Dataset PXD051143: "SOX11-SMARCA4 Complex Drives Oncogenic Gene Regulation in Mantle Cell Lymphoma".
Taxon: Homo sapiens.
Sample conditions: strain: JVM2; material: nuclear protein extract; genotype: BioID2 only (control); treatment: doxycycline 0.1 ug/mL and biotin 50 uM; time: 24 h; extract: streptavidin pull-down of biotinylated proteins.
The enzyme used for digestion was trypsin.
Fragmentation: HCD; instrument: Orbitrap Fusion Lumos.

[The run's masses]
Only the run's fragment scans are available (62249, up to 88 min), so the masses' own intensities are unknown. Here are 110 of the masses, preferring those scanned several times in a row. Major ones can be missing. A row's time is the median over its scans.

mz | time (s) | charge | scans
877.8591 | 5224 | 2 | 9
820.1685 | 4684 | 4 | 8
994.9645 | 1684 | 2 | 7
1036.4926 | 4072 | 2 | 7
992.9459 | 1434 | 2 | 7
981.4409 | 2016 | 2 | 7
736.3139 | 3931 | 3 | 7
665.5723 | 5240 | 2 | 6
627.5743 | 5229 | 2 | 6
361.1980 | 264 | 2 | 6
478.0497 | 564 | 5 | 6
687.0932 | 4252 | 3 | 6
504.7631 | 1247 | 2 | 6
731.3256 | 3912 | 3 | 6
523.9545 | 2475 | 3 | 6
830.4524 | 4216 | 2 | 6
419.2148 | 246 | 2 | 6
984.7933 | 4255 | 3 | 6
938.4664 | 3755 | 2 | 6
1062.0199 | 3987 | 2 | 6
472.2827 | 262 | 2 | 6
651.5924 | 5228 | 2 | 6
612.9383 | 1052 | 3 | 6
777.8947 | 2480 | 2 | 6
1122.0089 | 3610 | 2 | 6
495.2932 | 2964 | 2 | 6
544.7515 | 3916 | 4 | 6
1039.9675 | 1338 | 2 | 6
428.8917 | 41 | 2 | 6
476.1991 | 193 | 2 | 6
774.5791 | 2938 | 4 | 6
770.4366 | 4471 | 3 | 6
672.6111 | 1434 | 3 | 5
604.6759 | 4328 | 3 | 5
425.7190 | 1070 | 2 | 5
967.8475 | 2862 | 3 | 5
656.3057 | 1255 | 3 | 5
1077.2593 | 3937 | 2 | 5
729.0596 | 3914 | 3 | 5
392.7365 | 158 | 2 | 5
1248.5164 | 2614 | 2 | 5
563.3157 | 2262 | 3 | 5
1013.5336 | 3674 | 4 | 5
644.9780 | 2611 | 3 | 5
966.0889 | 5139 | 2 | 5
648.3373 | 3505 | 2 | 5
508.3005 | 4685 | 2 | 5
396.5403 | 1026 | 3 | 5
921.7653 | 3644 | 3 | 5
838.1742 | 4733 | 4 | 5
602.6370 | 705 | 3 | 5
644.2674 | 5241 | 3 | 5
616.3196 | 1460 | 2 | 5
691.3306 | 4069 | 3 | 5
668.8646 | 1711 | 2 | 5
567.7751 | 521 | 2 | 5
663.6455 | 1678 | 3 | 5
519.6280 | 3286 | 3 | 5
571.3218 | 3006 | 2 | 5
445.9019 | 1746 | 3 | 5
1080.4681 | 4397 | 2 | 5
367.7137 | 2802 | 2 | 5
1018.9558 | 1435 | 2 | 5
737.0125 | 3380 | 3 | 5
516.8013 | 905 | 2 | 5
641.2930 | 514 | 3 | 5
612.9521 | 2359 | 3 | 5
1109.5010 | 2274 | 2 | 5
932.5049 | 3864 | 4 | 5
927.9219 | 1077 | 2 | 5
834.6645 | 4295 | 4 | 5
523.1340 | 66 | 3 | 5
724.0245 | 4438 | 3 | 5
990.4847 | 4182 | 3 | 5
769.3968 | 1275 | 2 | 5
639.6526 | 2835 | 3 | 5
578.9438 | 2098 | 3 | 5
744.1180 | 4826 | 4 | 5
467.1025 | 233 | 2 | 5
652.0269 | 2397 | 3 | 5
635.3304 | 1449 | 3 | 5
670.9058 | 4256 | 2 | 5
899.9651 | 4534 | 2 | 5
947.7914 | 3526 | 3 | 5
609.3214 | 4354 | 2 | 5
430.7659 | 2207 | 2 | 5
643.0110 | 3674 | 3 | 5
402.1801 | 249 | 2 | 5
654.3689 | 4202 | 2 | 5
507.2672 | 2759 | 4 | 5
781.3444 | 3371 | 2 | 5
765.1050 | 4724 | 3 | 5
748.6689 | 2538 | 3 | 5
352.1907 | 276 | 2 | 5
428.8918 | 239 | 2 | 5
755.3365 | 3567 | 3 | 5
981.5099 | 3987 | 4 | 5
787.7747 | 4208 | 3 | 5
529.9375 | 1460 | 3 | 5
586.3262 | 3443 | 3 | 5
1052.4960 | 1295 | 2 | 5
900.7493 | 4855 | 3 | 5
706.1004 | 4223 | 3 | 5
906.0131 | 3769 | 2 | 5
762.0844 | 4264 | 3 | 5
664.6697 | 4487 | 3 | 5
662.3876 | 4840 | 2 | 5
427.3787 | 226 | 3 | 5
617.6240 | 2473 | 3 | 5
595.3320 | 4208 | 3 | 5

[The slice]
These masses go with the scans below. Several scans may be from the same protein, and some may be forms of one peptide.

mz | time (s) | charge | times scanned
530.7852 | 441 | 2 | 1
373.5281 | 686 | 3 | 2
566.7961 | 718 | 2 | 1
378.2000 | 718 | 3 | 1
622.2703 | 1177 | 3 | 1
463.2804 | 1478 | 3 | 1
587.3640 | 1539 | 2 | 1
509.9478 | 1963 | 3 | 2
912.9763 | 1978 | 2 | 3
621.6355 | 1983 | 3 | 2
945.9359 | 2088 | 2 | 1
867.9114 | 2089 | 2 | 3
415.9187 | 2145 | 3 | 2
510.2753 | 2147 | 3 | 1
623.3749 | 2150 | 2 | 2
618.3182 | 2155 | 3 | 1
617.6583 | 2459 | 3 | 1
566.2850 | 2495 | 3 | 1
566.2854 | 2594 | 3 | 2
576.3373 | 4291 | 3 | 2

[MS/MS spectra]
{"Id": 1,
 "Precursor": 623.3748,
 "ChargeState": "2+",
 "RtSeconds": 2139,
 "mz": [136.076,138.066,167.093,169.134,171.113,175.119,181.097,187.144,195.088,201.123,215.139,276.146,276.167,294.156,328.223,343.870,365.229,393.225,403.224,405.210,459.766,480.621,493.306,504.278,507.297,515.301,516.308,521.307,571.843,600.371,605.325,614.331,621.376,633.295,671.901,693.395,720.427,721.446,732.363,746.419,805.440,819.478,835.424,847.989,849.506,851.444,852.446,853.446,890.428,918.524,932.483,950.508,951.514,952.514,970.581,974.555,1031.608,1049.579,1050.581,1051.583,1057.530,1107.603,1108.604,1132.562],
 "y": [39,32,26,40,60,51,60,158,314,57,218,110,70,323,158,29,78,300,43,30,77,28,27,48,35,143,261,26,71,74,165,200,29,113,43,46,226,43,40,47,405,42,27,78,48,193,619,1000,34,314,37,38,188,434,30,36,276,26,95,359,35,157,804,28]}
Peak assignments: [(175.12, "y1"), (187.14, "a2"), (215.14, "b2"), (276.17, "y2"), (328.22, "b3"), (403.22, "y6(2+)"), (405.21, "y3"), (459.77, "y7(2+)"), (504.28, "y4"), (516.31, "y8(2+)"), (605.33, "y5"), (805.44, "y6"), (918.52, "y7"), (970.58, "b8"), (1031.61, "y8")]
Assignment: TLLIK(+72.02)TVETR (75%) / other (25%)

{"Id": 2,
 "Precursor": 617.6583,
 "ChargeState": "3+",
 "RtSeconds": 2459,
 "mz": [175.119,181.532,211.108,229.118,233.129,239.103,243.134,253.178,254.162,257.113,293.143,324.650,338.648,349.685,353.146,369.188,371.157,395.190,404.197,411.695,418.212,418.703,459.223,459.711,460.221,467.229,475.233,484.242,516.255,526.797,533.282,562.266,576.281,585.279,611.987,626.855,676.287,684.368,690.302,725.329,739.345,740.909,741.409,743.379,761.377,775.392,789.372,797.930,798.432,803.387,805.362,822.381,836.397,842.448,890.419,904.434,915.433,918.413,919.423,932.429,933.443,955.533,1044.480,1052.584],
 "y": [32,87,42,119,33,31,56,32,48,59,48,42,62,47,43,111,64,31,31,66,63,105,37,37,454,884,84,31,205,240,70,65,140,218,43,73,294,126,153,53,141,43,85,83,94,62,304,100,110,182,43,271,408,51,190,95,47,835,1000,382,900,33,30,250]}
Peak assignments: [(175.12, "y1"), (229.12, "a2"), (239.10, "b2-H2O"), (257.11, "b2"), (353.15, "b3-H2O"), (371.16, "b3"), (484.24, "b4"), (526.80, "y9(2+)"), (611.99, "prec-NH3(3+)"), (626.86, "y11(2+)"), (684.37, "y12(2+)"), (740.91, "y13(2+)"), (743.38, "y6"), (797.93, "y14(2+)"), (798.43, "y14(2+) isotope"), (842.45, "y7"), (955.53, "y8"), (1052.58, "y9")]
Assignment: (+26.02)-ETNLDSLPLVDTHSKR (30%) / other (70%)

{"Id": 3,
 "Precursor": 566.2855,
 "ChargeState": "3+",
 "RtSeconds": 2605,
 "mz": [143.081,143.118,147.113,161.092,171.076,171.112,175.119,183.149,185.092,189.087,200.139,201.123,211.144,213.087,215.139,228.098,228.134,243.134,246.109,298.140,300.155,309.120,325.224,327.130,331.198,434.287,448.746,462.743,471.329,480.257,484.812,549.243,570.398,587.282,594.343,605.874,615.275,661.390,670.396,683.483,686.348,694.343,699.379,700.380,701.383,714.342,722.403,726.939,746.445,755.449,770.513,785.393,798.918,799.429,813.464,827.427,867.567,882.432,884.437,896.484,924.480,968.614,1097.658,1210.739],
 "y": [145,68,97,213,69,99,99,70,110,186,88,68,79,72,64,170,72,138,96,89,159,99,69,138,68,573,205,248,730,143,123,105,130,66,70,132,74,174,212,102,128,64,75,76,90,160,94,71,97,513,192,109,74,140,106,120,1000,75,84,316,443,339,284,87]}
Peak assignments: [(147.11, "y1"), (213.09, "b2-H2O"), (327.13, "b3-H2O"), (462.74, "y8(2+)"), (615.28, "y5"), (714.34, "y6"), (827.43, "y7"), (924.48, "y8")]
Assignment: ETNLDSLPLVDTHS(+27.99)K (20%) / ETNLDSLPLVDT(+27.99)HSK (10%) / ETNLDSLPLVDTHSK(+27.99) (5%) / other (65%)

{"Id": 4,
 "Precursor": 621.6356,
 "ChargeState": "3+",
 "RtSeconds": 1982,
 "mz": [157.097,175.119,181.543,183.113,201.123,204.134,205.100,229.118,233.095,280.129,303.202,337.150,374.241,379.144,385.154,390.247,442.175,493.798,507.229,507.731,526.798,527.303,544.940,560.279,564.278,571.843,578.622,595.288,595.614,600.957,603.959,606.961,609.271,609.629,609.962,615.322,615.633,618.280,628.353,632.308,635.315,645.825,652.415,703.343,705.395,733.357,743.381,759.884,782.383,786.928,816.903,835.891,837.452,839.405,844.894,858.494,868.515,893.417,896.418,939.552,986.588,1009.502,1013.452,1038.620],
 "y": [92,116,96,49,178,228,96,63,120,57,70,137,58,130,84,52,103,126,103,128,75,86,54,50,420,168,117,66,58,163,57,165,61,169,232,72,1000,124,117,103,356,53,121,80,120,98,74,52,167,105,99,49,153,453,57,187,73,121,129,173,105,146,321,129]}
Peak assignments: [(175.12, "y1"), (390.25, "y3"), (526.80, "y9(2+)"), (527.30, "y4"), (544.94, "y14(3+)"), (578.62, "y15(3+)"), (615.63, "prec-H2O(3+)"), (628.35, "y5"), (703.34, "y12(2+)"), (743.38, "y6"), (759.88, "y13(2+)"), (816.90, "y14(2+)"), (835.89, "b15-H2O(2+)"), (844.89, "b15(2+)")]
Assignment: ETNLDSLPLVDTHSKR + a calcium ion in place of two protons (+37.947 Da) (site open) (75%) / other (25%)

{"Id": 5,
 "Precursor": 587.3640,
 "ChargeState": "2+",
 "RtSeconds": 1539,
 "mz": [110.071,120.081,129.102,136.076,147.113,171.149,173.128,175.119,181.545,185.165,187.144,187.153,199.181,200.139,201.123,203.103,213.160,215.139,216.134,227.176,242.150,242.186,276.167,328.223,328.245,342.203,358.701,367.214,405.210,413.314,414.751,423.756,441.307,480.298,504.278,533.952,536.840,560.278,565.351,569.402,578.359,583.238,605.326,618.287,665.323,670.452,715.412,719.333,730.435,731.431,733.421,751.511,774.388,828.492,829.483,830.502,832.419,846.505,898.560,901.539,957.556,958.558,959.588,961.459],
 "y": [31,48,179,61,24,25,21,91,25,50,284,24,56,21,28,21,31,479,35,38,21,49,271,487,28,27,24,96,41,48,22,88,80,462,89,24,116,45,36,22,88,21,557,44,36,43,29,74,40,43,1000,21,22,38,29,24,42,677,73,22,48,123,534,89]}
Peak assignments: [(173.13, "int. TV-CO"), (175.12, "y1"), (187.14, "a2"), (199.18, "int. LL-CO"), (201.12, "int. TV"), (215.14, "b2"), (227.18, "int. LL"), (242.19, "int. IK"), (276.17, "y2"), (328.22, "b3"), (358.70, "y6-NH3(2+)"), (367.21, "y6(2+)"), (405.21, "y3"), (413.31, "a4"), (414.75, "y7-H2O(2+)"), (423.76, "y7(2+)"), (441.31, "b4"), (480.30, "y8(2+)"), (504.28, "y4"), (536.84, "y9(2+)"), (569.40, "b5"), (578.36, "prec-H2O(2+)"), (605.33, "y5"), (670.45, "b6"), (715.41, "y6-H2O"), (733.42, "y6"), (751.51, "b7-H2O"), (828.49, "y7-H2O"), (829.48, "y7-NH3"), (846.51, "y7"), (898.56, "b8"), (959.59, "y8")]
Assignment: TLLIKTVETR (99%)

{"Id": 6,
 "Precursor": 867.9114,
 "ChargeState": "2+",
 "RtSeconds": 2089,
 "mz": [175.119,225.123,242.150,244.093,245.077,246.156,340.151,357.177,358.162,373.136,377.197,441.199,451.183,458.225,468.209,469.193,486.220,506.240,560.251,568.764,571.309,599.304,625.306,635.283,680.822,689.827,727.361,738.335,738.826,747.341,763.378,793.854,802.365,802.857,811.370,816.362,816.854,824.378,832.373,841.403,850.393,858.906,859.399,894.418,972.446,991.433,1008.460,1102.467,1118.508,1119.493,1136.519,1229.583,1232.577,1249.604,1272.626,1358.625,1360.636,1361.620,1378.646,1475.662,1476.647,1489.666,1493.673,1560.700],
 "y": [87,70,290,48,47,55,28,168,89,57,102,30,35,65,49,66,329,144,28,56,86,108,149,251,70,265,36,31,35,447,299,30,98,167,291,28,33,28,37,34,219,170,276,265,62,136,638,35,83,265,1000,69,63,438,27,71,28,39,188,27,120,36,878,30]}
Peak assignments: [(175.12, "y1"), (225.12, "b2-NH3"), (242.15, "b2"), (244.09, "int. QD"), (245.08, "int. DE"), (246.16, "y2"), (340.15, "b3-NH3"), (357.18, "b3"), (358.16, "int. DEI"), (373.14, "int. QDE"), (377.20, "y3"), (458.23, "a4"), (468.21, "b4-H2O"), (469.19, "b4-NH3"), (486.22, "b4"), (506.24, "y4"), (560.25, "y9-NH3(2+)"), (568.76, "y9(2+)"), (571.31, "a5"), (599.30, "b5"), (625.31, "y10(2+)"), (635.28, "y5"), (680.82, "y11-H2O(2+)"), (689.83, "y11(2+)"), (727.36, "b6"), (738.34, "y12-H2O(2+)"), (738.83, "y12-NH3(2+)"), (747.34, "y12(2+)"), (763.38, "y6"), (802.37, "y13-H2O(2+)"), (802.86, "y13-NH3(2+)"), (811.37, "y13(2+)"), (824.38, "b7-NH3"), (841.40, "b7"), (858.91, "prec-H2O(2+)"), (859.40, "prec-NH3(2+)"), (894.42, "y7"), (972.45, "b8"), (991.43, "y8-NH3"), (1008.46, "y8"), (1118.51, "y9-H2O"), (1119.49, "y9-NH3"), (1136.52, "y9"), (1229.58, "b10"), (1232.58, "y10-NH3"), (1249.60, "y10"), (1358.63, "b11"), (1360.64, "y11-H2O"), (1361.62, "y11-NH3"), (1378.65, "y11"), (1475.66, "y12-H2O"), (1476.65, "y12-NH3"), (1489.67, "b12"), (1493.67, "y12"), (1560.70, "b13")]
Assignment: LQDEIQNMKEEMAR (99%)

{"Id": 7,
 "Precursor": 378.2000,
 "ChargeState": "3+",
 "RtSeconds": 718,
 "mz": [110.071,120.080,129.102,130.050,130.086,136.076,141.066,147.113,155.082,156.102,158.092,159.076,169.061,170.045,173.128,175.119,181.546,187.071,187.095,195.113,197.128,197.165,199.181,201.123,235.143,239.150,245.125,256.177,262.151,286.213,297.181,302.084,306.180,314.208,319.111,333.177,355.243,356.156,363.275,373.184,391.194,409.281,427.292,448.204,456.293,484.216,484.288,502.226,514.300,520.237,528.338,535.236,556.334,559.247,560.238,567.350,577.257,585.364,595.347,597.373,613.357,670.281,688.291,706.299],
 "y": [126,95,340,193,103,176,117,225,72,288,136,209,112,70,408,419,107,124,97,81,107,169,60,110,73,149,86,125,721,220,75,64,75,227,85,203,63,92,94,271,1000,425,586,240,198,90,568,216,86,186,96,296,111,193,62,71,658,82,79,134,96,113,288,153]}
Peak assignments: [(158.09, "y1-NH3"), (159.08, "int. EG-CO"), (169.06, "int. EG-H2O"), (173.13, "a1"), (175.12, "y1"), (187.07, "int. EG"), (187.10, "y3-H2O(2+)"), (245.13, "y2-NH3"), (262.15, "y2"), (286.21, "a2"), (297.18, "b2-NH3"), (314.21, "b2"), (373.18, "y3-H2O"), (391.19, "y3"), (409.28, "b3-H2O"), (427.29, "b3"), (502.23, "y4-H2O"), (520.24, "y4"), (528.34, "a4"), (556.33, "b4"), (559.25, "y5-H2O"), (577.26, "y5"), (585.36, "a5"), (595.35, "b5-H2O"), (613.36, "b5"), (688.29, "y6-H2O"), (706.30, "y6")]
Assignment: K(+72.02)LLEGEESR (75%) / other (25%)

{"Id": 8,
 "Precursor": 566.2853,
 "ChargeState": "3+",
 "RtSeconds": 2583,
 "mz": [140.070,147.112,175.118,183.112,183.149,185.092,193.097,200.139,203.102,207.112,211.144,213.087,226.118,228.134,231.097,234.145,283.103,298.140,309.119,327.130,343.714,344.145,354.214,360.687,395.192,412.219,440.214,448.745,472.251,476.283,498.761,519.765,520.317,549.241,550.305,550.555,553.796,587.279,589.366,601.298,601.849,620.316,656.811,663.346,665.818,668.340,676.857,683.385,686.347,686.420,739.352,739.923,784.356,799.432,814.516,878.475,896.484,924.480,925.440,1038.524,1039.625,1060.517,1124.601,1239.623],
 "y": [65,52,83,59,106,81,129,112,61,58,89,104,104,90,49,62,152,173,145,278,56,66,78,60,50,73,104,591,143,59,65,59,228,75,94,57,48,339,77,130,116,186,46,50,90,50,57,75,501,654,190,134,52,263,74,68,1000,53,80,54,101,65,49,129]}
Peak assignments: [(147.11, "y1"), (183.15, "int. LP-CO"), (200.14, "int. NL-CO"), (203.10, "a2"), (211.14, "int. LP"), (213.09, "b2-H2O"), (228.13, "int. NL"), (231.10, "b2"), (234.15, "y2"), (327.13, "b3-H2O"), (344.15, "int. LDS(+27.99)"), (440.21, "b4-H2O"), (448.75, "y8(2+)"), (472.25, "y4"), (553.80, "y10-H2O(2+)"), (587.28, "y5"), (620.32, "y11(2+)"), (663.35, "int. PLVDTH"), (668.34, "y6-H2O"), (676.86, "y12(2+)"), (686.35, "y6"), (799.43, "y7"), (878.48, "y8-H2O"), (896.48, "y8"), (1124.60, "y10"), (1239.62, "y11")]
Assignment: ETNLDS(+27.99)LPLVDTHSK (85%) / other (15%)

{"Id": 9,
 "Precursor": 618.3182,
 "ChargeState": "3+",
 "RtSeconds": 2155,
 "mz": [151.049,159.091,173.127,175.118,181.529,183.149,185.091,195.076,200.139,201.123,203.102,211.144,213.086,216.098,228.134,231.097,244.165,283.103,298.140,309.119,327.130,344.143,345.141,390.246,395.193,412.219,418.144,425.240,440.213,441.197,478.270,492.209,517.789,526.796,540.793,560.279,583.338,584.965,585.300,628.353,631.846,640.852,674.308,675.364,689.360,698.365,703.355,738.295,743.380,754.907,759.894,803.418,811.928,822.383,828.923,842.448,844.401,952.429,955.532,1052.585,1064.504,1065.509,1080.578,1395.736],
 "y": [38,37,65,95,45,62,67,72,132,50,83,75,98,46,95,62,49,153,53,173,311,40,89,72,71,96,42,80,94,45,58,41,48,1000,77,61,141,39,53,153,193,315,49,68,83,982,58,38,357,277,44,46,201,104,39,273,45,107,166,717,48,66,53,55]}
Relative to scan 8, this peptide measures about 156.10 Da heavier. The peaks in common include scan 8's b2. Shifted by that mass: that scan's y2 to 390.25 (y3 here), y4 to 628.35 (y5 here), y5 to 743.38 (y6 here), y6 to 842.45 (y7 here), y7 to 955.53 (y8 here).
Peak assignments: [(175.12, "y1"), (183.15, "int. LP-CO"), (200.14, "int. NL-CO"), (203.10, "a2"), (211.14, "int. LP"), (213.09, "b2-H2O"), (216.10, "int. TN"), (228.13, "int. NL"), (231.10, "b2"), (327.13, "b3-H2O"), (344.14, "int. LDS(+27.99)"), (345.14, "b3"), (390.25, "y3"), (425.24, "int. PLVD"), (440.21, "b4-H2O"), (441.20, "b4-NH3"), (478.27, "y8(2+)"), (517.79, "y9-H2O(2+)"), (526.80, "y9(2+)"), (583.34, "y10(2+)"), (628.35, "y5"), (631.85, "y11-H2O(2+)"), (640.85, "y11(2+)"), (689.36, "y12-H2O(2+)"), (698.37, "y12(2+)"), (743.38, "y6"), (754.91, "y13(2+)"), (803.42, "y14-NH3(2+)"), (811.93, "y14(2+)"), (842.45, "y7"), (955.53, "y8"), (1052.59, "y9")]
Assignment: ETNLDS(+27.99)LPLVDTHSKR (90%)

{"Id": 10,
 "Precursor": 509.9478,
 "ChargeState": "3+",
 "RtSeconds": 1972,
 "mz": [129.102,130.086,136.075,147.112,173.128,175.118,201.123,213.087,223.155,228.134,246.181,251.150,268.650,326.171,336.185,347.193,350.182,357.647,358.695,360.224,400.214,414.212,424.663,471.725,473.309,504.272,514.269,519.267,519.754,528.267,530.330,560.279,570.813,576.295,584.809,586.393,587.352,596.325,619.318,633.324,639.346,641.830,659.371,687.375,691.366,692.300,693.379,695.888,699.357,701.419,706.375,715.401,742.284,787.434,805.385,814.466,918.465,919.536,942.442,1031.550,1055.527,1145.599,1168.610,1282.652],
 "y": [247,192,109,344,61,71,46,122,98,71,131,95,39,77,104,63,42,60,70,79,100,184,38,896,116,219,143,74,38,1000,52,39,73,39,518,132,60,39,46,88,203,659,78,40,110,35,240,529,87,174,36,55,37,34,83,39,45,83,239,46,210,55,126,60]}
Peak assignments: [(129.10, "y1-H2O"), (130.09, "y1-NH3"), (136.08, "Imm-Y"), (147.11, "y1"), (223.16, "a2"), (228.13, "int. LN"), (246.18, "y2"), (251.15, "b2"), (268.65, "b4(2+)"), (350.18, "b5(2+)"), (360.22, "y3"), (414.21, "b6(2+)"), (471.73, "b7(2+)"), (473.31, "y4"), (504.27, "prec-NH3(3+)"), (519.27, "b4-NH3"), (519.75, "b8-NH3(2+)"), (528.27, "b8(2+)"), (576.30, "b9-NH3(2+)"), (584.81, "b9(2+)"), (586.39, "y5"), (639.35, "y10(2+)"), (641.83, "b10(2+)"), (687.38, "y11-NH3(2+)"), (691.37, "b11(2+)"), (695.89, "y11(2+)"), (699.36, "b5"), (701.42, "y6"), (942.44, "b7"), (1055.53, "b8"), (1168.61, "b9"), (1282.65, "b10")]
Assignment: HLREYQDLLNVK (99%)

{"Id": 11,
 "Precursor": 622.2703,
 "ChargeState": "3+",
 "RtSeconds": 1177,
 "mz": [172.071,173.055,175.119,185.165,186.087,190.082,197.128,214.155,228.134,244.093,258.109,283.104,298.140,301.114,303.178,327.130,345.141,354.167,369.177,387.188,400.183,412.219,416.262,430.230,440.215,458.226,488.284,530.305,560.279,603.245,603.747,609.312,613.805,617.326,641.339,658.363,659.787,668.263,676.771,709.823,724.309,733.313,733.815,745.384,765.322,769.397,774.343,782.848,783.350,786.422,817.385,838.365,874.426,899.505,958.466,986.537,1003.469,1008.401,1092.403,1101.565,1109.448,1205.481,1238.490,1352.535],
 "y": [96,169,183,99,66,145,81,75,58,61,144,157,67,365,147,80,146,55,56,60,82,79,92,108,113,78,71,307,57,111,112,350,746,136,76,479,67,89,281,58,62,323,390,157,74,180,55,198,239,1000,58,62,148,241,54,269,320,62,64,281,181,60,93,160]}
Peak assignments: [(173.06, "b2"), (283.10, "b3-H2O"), (301.11, "b3"), (327.13, "int. NET-H2O"), (345.14, "int. NET"), (400.18, "b4"), (458.23, "int. INET"), (668.26, "y11-NH3(2+)"), (676.77, "y11(2+)"), (724.31, "y12-H2O(2+)"), (733.31, "y12(2+)"), (733.82, "y12(2+) isotope"), (765.32, "y6"), (782.85, "y13(2+)"), (783.35, "y13(2+) isotope"), (838.37, "y14-NH3(2+)"), (1008.40, "y8"), (1109.45, "y9"), (1238.49, "y10"), (1352.54, "y11")]
Assignment: DGQVINETS(+27.99)QHHDDLE (85%) / other (15%)

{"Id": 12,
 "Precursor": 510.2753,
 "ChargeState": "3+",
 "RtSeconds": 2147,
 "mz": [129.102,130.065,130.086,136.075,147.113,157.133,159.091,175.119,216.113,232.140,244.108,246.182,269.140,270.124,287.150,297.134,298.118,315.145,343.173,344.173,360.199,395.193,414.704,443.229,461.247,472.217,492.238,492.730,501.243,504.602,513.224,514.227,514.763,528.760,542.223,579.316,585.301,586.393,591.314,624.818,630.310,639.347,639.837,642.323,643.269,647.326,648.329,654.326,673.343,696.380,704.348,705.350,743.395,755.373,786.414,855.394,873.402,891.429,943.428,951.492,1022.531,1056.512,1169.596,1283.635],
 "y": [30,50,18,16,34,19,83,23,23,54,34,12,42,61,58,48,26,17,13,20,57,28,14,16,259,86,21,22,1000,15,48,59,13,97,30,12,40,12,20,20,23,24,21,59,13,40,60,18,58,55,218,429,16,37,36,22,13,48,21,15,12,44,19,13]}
Against scan 10, the neutral mass is about 0.98 Da heavier. Recurring here: that scan's y1, y2 and y5. Moved by the same mass, divided by the ion's charge: that scan's b6(2+) to 414.70, b7 to 943.43, b7(2+) to 472.22, b8 to 1056.51, b8(2+) to 528.76.
Peak assignments: [(129.10, "y1-H2O"), (130.09, "y1-NH3"), (136.08, "Imm-Y"), (147.11, "y1"), (246.18, "y2"), (414.70, "b6(2+)"), (472.22, "b7(2+)"), (504.60, "prec-NH3(3+)"), (528.76, "b8(2+)"), (585.30, "b9(2+)"), (586.39, "y5"), (639.84, "y10(2+)"), (642.32, "b10(2+)"), (696.38, "y11(2+)"), (943.43, "b7"), (1056.51, "b8"), (1169.60, "b9"), (1283.64, "b10")]
Assignment: HLREYQ(+0.98)DLLNVK (90%)

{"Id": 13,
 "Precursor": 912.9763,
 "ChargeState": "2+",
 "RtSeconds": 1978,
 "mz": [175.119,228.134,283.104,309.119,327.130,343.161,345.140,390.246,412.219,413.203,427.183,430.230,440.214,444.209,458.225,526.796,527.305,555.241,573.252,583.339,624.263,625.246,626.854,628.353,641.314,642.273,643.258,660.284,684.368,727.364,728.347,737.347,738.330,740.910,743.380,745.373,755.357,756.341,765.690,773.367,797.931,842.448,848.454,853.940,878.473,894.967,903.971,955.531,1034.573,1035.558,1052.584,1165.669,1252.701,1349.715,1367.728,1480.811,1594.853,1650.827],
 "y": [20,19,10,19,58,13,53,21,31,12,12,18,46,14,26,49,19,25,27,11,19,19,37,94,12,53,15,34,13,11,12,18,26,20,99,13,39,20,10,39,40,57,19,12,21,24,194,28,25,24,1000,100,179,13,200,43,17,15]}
Relative to scan 9, this peptide measures about 27.99 Da lighter. Shared peaks include scan 9's y3, y5, y6, y7, y8, y9, y9(2+) and y10(2+). Moved by the same mass, divided by the ion's charge: that scan's y11(2+) to 626.85, y12(2+) to 684.37, y13(2+) to 740.91, y14(2+) to 797.93.
Peak assignments: [(175.12, "y1"), (228.13, "int. NL"), (327.13, "b3-H2O"), (343.16, "int. NLD"), (345.14, "b3"), (390.25, "y3"), (413.20, "int. DSLP"), (430.23, "a4"), (440.21, "b4-H2O"), (444.21, "int. TNLD"), (458.23, "b4"), (526.80, "y9(2+)"), (527.31, "y4"), (555.24, "b5-H2O"), (573.25, "b5"), (583.34, "y10(2+)"), (626.85, "y11(2+)"), (628.35, "y5"), (642.27, "b6-H2O"), (643.26, "b6-NH3"), (660.28, "b6"), (684.37, "y12(2+)"), (740.91, "y13(2+)"), (743.38, "y6"), (745.37, "a7"), (755.36, "b7-H2O"), (756.34, "b7-NH3"), (773.37, "b7"), (797.93, "y14(2+)"), (842.45, "y7"), (848.45, "y15(2+)"), (903.97, "prec-H2O(2+)"), (955.53, "y8"), (1034.57, "y9-H2O"), (1035.56, "y9-NH3"), (1052.58, "y9"), (1165.67, "y10"), (1252.70, "y11"), (1349.72, "y12-H2O"), (1367.73, "y12"), (1480.81, "y13"), (1594.85, "y14"), (1650.83, "b15")]
Assignment: ETNLDSLPLVDTHSKR (99%)

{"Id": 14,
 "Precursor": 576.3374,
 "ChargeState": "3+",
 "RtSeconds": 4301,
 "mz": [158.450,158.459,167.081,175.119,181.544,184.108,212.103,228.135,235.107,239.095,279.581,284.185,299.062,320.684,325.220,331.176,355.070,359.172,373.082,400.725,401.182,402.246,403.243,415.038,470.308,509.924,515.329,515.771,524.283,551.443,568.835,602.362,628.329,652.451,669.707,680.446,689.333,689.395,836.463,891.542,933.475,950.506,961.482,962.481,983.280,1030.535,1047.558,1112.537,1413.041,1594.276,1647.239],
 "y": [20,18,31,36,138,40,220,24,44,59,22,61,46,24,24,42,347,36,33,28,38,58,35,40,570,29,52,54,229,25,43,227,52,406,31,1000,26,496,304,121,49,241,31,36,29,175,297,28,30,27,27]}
Peak assignments: [(175.12, "y1"), (184.11, "int. PN-CO"), (212.10, "int. PN"), (228.14, "int. LN"), (235.11, "int. FS"), (284.19, "b5(2+)"), (359.17, "int. PNF"), (402.25, "y3"), (470.31, "b4"), (515.33, "y4"), (515.77, "y9-NH3(2+)"), (524.28, "y9(2+)"), (602.36, "y5"), (652.45, "a6"), (680.45, "b6"), (689.40, "y6"), (836.46, "y7"), (891.54, "b8"), (933.48, "y8-NH3"), (950.51, "y8"), (1030.54, "y9-NH3"), (1047.56, "y9")]
Assignment: RISLPLPNFSSLNLR (99%)

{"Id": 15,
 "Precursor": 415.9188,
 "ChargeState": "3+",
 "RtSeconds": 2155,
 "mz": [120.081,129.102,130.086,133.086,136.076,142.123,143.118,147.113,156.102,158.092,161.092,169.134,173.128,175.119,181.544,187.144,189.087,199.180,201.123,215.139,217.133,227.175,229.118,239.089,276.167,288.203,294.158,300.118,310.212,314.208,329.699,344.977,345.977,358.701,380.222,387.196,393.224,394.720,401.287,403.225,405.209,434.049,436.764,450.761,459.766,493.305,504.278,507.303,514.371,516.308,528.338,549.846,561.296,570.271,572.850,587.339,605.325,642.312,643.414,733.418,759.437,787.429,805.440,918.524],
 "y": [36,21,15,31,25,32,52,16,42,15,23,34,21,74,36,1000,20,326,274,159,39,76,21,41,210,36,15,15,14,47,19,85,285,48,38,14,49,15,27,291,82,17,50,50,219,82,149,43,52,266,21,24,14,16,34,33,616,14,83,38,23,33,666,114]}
Compared with scan 5, this peptide measures about 72.02 Da heavier. The peaks in common include that scan's b2, y1, y2, y3, y4 and y5. Shifted by that mass, divided by the ion's charge: that scan's y6 to 805.44, y6(2+) to 403.23, y7 to 918.52, y7(2+) to 459.77, y8(2+) to 516.31.
Peak assignments: [(158.09, "y1-NH3"), (173.13, "int. TV-CO"), (175.12, "y1"), (187.14, "a2"), (199.18, "int. LL-CO"), (201.12, "int. TV"), (215.14, "b2"), (227.18, "int. LL"), (229.12, "int. VE"), (276.17, "y2"), (294.16, "y5-H2O(2+)"), (310.21, "b3-H2O"), (314.21, "int. IK(+72.02)"), (387.20, "y3-H2O"), (403.23, "y6(2+)"), (405.21, "y3"), (450.76, "y7-H2O(2+)"), (459.77, "y7(2+)"), (504.28, "y4"), (507.30, "y8-H2O(2+)"), (516.31, "y8(2+)"), (528.34, "int. LIK(+72.02)T"), (572.85, "y9(2+)"), (605.33, "y5"), (787.43, "y6-H2O"), (805.44, "y6"), (918.52, "y7")]
Assignment: TLLIK(+72.02)TVETR (75%) / other (25%)

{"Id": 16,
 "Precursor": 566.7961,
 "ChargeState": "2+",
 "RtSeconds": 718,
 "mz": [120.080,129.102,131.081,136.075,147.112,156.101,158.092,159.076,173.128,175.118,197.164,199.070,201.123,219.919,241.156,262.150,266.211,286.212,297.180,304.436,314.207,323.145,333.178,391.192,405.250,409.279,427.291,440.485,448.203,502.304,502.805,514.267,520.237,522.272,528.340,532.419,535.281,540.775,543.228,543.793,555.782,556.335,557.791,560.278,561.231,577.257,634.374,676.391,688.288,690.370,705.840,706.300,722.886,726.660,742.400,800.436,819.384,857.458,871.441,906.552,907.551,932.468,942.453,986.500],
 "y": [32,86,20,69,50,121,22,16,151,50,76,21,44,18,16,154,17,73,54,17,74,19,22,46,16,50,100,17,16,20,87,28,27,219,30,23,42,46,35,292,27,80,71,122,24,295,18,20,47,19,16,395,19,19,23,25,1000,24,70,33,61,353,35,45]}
Peak assignments: [(158.09, "y1-NH3"), (173.13, "a1"), (175.12, "y1"), (262.15, "y2"), (286.21, "a2"), (297.18, "b2-NH3"), (314.21, "b2"), (391.19, "y3"), (409.28, "b3-H2O"), (427.29, "b3"), (520.24, "y4"), (528.34, "a4"), (556.34, "b4"), (557.79, "prec-H2O(2+)"), (577.26, "y5"), (688.29, "y6-H2O"), (706.30, "y6"), (742.40, "b6"), (819.38, "y7"), (871.44, "b7"), (932.47, "y8")]
Assignment: K(+72.02)LLEGEESR (75%) / other (25%)

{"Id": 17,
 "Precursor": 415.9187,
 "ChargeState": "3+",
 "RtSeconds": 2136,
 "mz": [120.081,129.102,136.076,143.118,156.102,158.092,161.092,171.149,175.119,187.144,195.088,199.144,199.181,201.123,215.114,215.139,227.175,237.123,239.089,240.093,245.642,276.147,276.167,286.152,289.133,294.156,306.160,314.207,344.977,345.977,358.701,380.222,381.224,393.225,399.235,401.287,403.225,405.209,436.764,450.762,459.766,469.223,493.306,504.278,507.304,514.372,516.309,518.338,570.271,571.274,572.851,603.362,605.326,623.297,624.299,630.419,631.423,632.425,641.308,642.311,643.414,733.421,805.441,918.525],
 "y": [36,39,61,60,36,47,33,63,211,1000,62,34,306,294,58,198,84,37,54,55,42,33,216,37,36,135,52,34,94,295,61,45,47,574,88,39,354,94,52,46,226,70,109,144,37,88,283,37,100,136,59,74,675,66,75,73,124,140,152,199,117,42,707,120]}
Compared with scan 5, the neutral mass is about 72.02 Da heavier. Recurring here: that scan's b2, y1, y2, y3, y4 and y5. Shifted by that mass, divided by the ion's charge: scan 5's y6 to 805.44, y6(2+) to 403.23, y7 to 918.53, y7(2+) to 459.77, y8(2+) to 516.31.
Peak assignments: [(158.09, "y1-NH3"), (175.12, "y1"), (187.14, "a2"), (199.18, "int. LL-CO"), (201.12, "int. TV"), (215.14, "b2"), (227.18, "int. LL"), (276.17, "y2"), (314.21, "int. IK(+72.02)"), (403.23, "y6(2+)"), (405.21, "y3"), (450.76, "y7-H2O(2+)"), (459.77, "y7(2+)"), (504.28, "y4"), (507.30, "y8-H2O(2+)"), (516.31, "y8(2+)"), (572.85, "y9(2+)"), (605.33, "y5"), (805.44, "y6"), (918.53, "y7")]
Assignment: TLLIK(+72.02)TVETR (75%) / other (25%)

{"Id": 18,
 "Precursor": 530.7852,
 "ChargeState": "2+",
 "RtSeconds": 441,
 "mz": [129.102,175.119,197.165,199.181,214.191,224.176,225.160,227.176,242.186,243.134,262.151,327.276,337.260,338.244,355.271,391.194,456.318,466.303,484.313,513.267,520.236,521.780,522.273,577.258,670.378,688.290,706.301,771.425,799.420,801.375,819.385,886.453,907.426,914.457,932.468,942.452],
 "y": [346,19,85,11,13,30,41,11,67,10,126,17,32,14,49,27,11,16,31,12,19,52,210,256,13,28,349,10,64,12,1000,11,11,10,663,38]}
Peak assignments: [(175.12, "y1"), (199.18, "int. LL-CO"), (214.19, "a2"), (224.18, "b2-H2O"), (225.16, "b2-NH3"), (227.18, "int. LL"), (242.19, "b2"), (243.13, "int. LE"), (262.15, "y2"), (327.28, "a3"), (337.26, "b3-H2O"), (338.24, "b3-NH3"), (355.27, "b3"), (391.19, "y3"), (456.32, "a4"), (466.30, "b4-H2O"), (484.31, "b4"), (520.24, "y4"), (521.78, "prec-H2O(2+)"), (522.27, "prec-NH3(2+)"), (577.26, "y5"), (670.38, "b6"), (688.29, "y6-H2O"), (706.30, "y6"), (771.43, "a7"), (799.42, "b7"), (801.38, "y7-H2O"), (819.39, "y7"), (886.45, "b8"), (914.46, "y8-H2O"), (932.47, "y8")]
Assignment: KLLEGEESR (99%)

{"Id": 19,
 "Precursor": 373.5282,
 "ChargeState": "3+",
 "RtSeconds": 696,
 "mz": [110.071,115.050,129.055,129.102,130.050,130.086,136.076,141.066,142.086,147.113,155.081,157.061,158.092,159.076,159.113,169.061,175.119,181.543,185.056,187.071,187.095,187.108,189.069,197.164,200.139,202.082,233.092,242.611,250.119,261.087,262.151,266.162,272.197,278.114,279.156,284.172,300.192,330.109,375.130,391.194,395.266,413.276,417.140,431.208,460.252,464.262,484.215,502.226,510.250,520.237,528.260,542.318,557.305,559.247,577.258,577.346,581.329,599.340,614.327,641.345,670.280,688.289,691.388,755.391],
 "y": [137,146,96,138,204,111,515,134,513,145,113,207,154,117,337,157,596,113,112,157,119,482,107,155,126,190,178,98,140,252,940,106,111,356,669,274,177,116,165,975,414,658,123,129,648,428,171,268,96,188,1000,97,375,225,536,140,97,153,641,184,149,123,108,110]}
Relative to scan 18, the neutral mass is about 58.01 Da heavier. Recurring here: scan 18's y1, y2, y3, y4 and y5. Moved by the same mass: that scan's b2 to 300.19, b3 to 413.28, b4 to 542.32.
Peak assignments: [(142.09, "b2-NH3(2+)"), (158.09, "y1-NH3"), (159.11, "a1"), (175.12, "y1"), (187.10, "y3-H2O(2+)"), (262.15, "y2"), (272.20, "a2"), (300.19, "b2"), (391.19, "y3"), (395.27, "b3-H2O"), (413.28, "b3"), (502.23, "y4-H2O"), (520.24, "y4"), (542.32, "b4"), (559.25, "y5-H2O"), (577.26, "y5"), (581.33, "b5-H2O"), (599.34, "b5"), (688.29, "y6-H2O")]
Assignment: K(+58.01)LLEGEESR (75%) / other (25%)

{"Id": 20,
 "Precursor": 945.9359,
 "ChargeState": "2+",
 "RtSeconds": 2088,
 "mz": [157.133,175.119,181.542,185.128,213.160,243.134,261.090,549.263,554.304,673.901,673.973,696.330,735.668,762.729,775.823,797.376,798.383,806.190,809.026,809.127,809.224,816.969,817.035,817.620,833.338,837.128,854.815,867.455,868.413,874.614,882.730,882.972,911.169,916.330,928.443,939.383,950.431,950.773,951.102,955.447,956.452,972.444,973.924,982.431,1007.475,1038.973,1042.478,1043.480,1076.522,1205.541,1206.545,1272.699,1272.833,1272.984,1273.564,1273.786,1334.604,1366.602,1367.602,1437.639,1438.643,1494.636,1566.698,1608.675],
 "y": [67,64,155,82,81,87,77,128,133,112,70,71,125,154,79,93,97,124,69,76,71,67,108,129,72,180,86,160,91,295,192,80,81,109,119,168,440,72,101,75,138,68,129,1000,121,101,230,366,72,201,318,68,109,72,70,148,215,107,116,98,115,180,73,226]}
Peak assignments: [(157.13, "a2"), (175.12, "y1"), (185.13, "b2"), (549.26, "y5"), (696.33, "y6"), (797.38, "y7"), (868.41, "y8"), (955.45, "y9"), (1042.48, "y10"), (1205.54, "y11")]
Assignment: ALVNC(+57.02)QYSSATFSTGER (90%)

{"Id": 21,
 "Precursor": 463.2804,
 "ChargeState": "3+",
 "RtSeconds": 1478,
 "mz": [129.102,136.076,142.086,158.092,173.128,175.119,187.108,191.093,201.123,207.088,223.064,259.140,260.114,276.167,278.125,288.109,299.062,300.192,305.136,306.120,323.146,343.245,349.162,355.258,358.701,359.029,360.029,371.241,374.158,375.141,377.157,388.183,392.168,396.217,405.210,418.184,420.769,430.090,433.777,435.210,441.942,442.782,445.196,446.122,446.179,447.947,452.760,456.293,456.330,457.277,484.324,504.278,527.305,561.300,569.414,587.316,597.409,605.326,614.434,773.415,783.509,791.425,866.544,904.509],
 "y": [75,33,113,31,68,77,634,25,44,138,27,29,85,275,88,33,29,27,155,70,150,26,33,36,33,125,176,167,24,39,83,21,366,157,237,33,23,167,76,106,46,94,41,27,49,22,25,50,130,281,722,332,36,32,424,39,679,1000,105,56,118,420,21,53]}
Relative to scan 5, the neutral mass is about 214.11 Da heavier. Recurring here: scan 5's y1, y2, y3, y4 and y5. Shifted by that mass: that scan's b5 to 783.51 (b6 here).
Peak assignments: [(158.09, "y1-NH3"), (173.13, "int. TV-CO"), (175.12, "y1"), (201.12, "int. TV"), (259.14, "y2-NH3"), (276.17, "y2"), (300.19, "int. IK(+58.01)"), (343.25, "a3"), (371.24, "b3"), (388.18, "y3-NH3"), (396.22, "y6(2+)"), (405.21, "y3"), (433.78, "b7-H2O(2+)"), (442.78, "b7(2+)"), (452.76, "y7(2+)"), (456.33, "a4"), (457.28, "prec-H2O(3+)"), (484.32, "b4"), (504.28, "y4"), (569.41, "a5"), (587.32, "y5-H2O"), (597.41, "b5"), (605.33, "y5"), (773.42, "y6-H2O"), (783.51, "b6"), (791.43, "y6"), (866.54, "b7-H2O"), (904.51, "y7")]
Assignment: RTLLIK(+58.01)TVETR (75%) / other (25%)

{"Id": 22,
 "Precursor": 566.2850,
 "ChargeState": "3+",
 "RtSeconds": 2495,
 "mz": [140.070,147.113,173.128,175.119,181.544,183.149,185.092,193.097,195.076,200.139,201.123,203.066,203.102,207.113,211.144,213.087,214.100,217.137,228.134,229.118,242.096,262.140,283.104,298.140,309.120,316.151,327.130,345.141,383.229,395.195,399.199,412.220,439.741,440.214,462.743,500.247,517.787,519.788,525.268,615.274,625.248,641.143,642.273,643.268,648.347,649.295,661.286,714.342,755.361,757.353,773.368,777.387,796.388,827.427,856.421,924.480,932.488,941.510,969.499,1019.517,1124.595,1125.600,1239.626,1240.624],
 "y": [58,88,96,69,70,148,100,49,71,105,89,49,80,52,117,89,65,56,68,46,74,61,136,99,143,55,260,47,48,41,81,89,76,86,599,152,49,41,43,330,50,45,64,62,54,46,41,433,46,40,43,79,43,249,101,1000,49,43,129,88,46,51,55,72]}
The same precursor as scan 8. A modification may sit on another residue here, which would move the fragments between the two sites. Shared peaks include that scan's y1, y10 and y11.
Peak assignments: [(147.11, "y1"), (173.13, "int. SL-CO"), (183.15, "int. LP-CO"), (200.14, "int. NL-CO"), (201.12, "int. SL"), (203.07, "int. DS"), (203.10, "a2"), (211.14, "int. LP"), (213.09, "b2-H2O"), (228.13, "int. NL"), (229.12, "int. LD"), (262.14, "y2"), (298.14, "int. LDS-H2O"), (316.15, "int. LDS"), (327.13, "b3-H2O"), (345.14, "b3"), (399.20, "y3"), (440.21, "b4-H2O"), (462.74, "y8(2+)"), (500.25, "y4"), (615.27, "y5"), (642.27, "b6-H2O"), (714.34, "y6"), (755.36, "b7-H2O"), (773.37, "b7"), (827.43, "y7"), (924.48, "y8"), (1124.60, "y10"), (1125.60, "y10 isotope"), (1239.63, "y11"), (1240.62, "y11 isotope")]
Assignment: ETNLDSLPLVDTHS(+27.99)K (85%) / other (15%)

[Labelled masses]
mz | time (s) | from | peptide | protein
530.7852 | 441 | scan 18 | KLLEGEESR | VIM (or a close relative)
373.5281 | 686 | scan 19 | K(+58.01)LLEGEESR (uncertain) | VIM (or a close relative), if the peptide is right
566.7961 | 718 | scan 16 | K(+72.02)LLEGEESR (uncertain) | VIM (or a close relative), if the peptide is right
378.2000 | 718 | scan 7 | K(+72.02)LLEGEESR (uncertain) | VIM (or a close relative), if the peptide is right
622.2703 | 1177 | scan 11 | DGQVINETS(+27.99)QHHDDLE | VIM
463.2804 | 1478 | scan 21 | RTLLIK(+58.01)TVETR (uncertain) | VIM, if the peptide is right
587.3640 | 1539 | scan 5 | TLLIKTVETR | VIM
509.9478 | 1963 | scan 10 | HLREYQDLLNVK | VIM (or a close relative)
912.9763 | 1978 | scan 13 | ETNLDSLPLVDTHSKR | VIM
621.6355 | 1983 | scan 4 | ETNLDSLPLVDTHSKR with a calcium ion in place of two protons (+37.947 Da); the site is not settled (uncertain) | VIM, if the peptide is right
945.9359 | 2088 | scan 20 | ALVNC(+57.02)QYSSATFSTGER | EXOSC4
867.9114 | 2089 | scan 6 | LQDEIQNMKEEMAR | VIM
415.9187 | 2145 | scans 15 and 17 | TLLIK(+72.02)TVETR (uncertain) | VIM, if the peptide is right
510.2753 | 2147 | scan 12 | HLREYQ(+0.98)DLLNVK | VIM (or a close relative)
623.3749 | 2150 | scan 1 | TLLIK(+72.02)TVETR (uncertain) | VIM, if the peptide is right
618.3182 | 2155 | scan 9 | ETNLDS(+27.99)LPLVDTHSKR | VIM
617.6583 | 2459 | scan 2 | (+26.02)-ETNLDSLPLVDTHSKR (only a guess) | VIM, if the peptide is right
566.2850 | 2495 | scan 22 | ETNLDSLPLVDTHS(+27.99)K | VIM
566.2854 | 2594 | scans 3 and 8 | ETNLDS(+27.99)LPLVDTHSK | VIM
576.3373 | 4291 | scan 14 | RISLPLPNFSSLNLR | VIM

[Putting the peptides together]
- Scans 5, 6, 8, 9, 10, 11, 12, 13, 14, 18 and 22: 8 peptides of Vimentin (VIM, P08670). These scans cover residues 365-390 and 402-466 of its 466 residues. 2 of the peptides could also come from a close relative. Scans 1, 2, 3, 4, 7, 15, 16, 17, 19 and 21 may belong here too.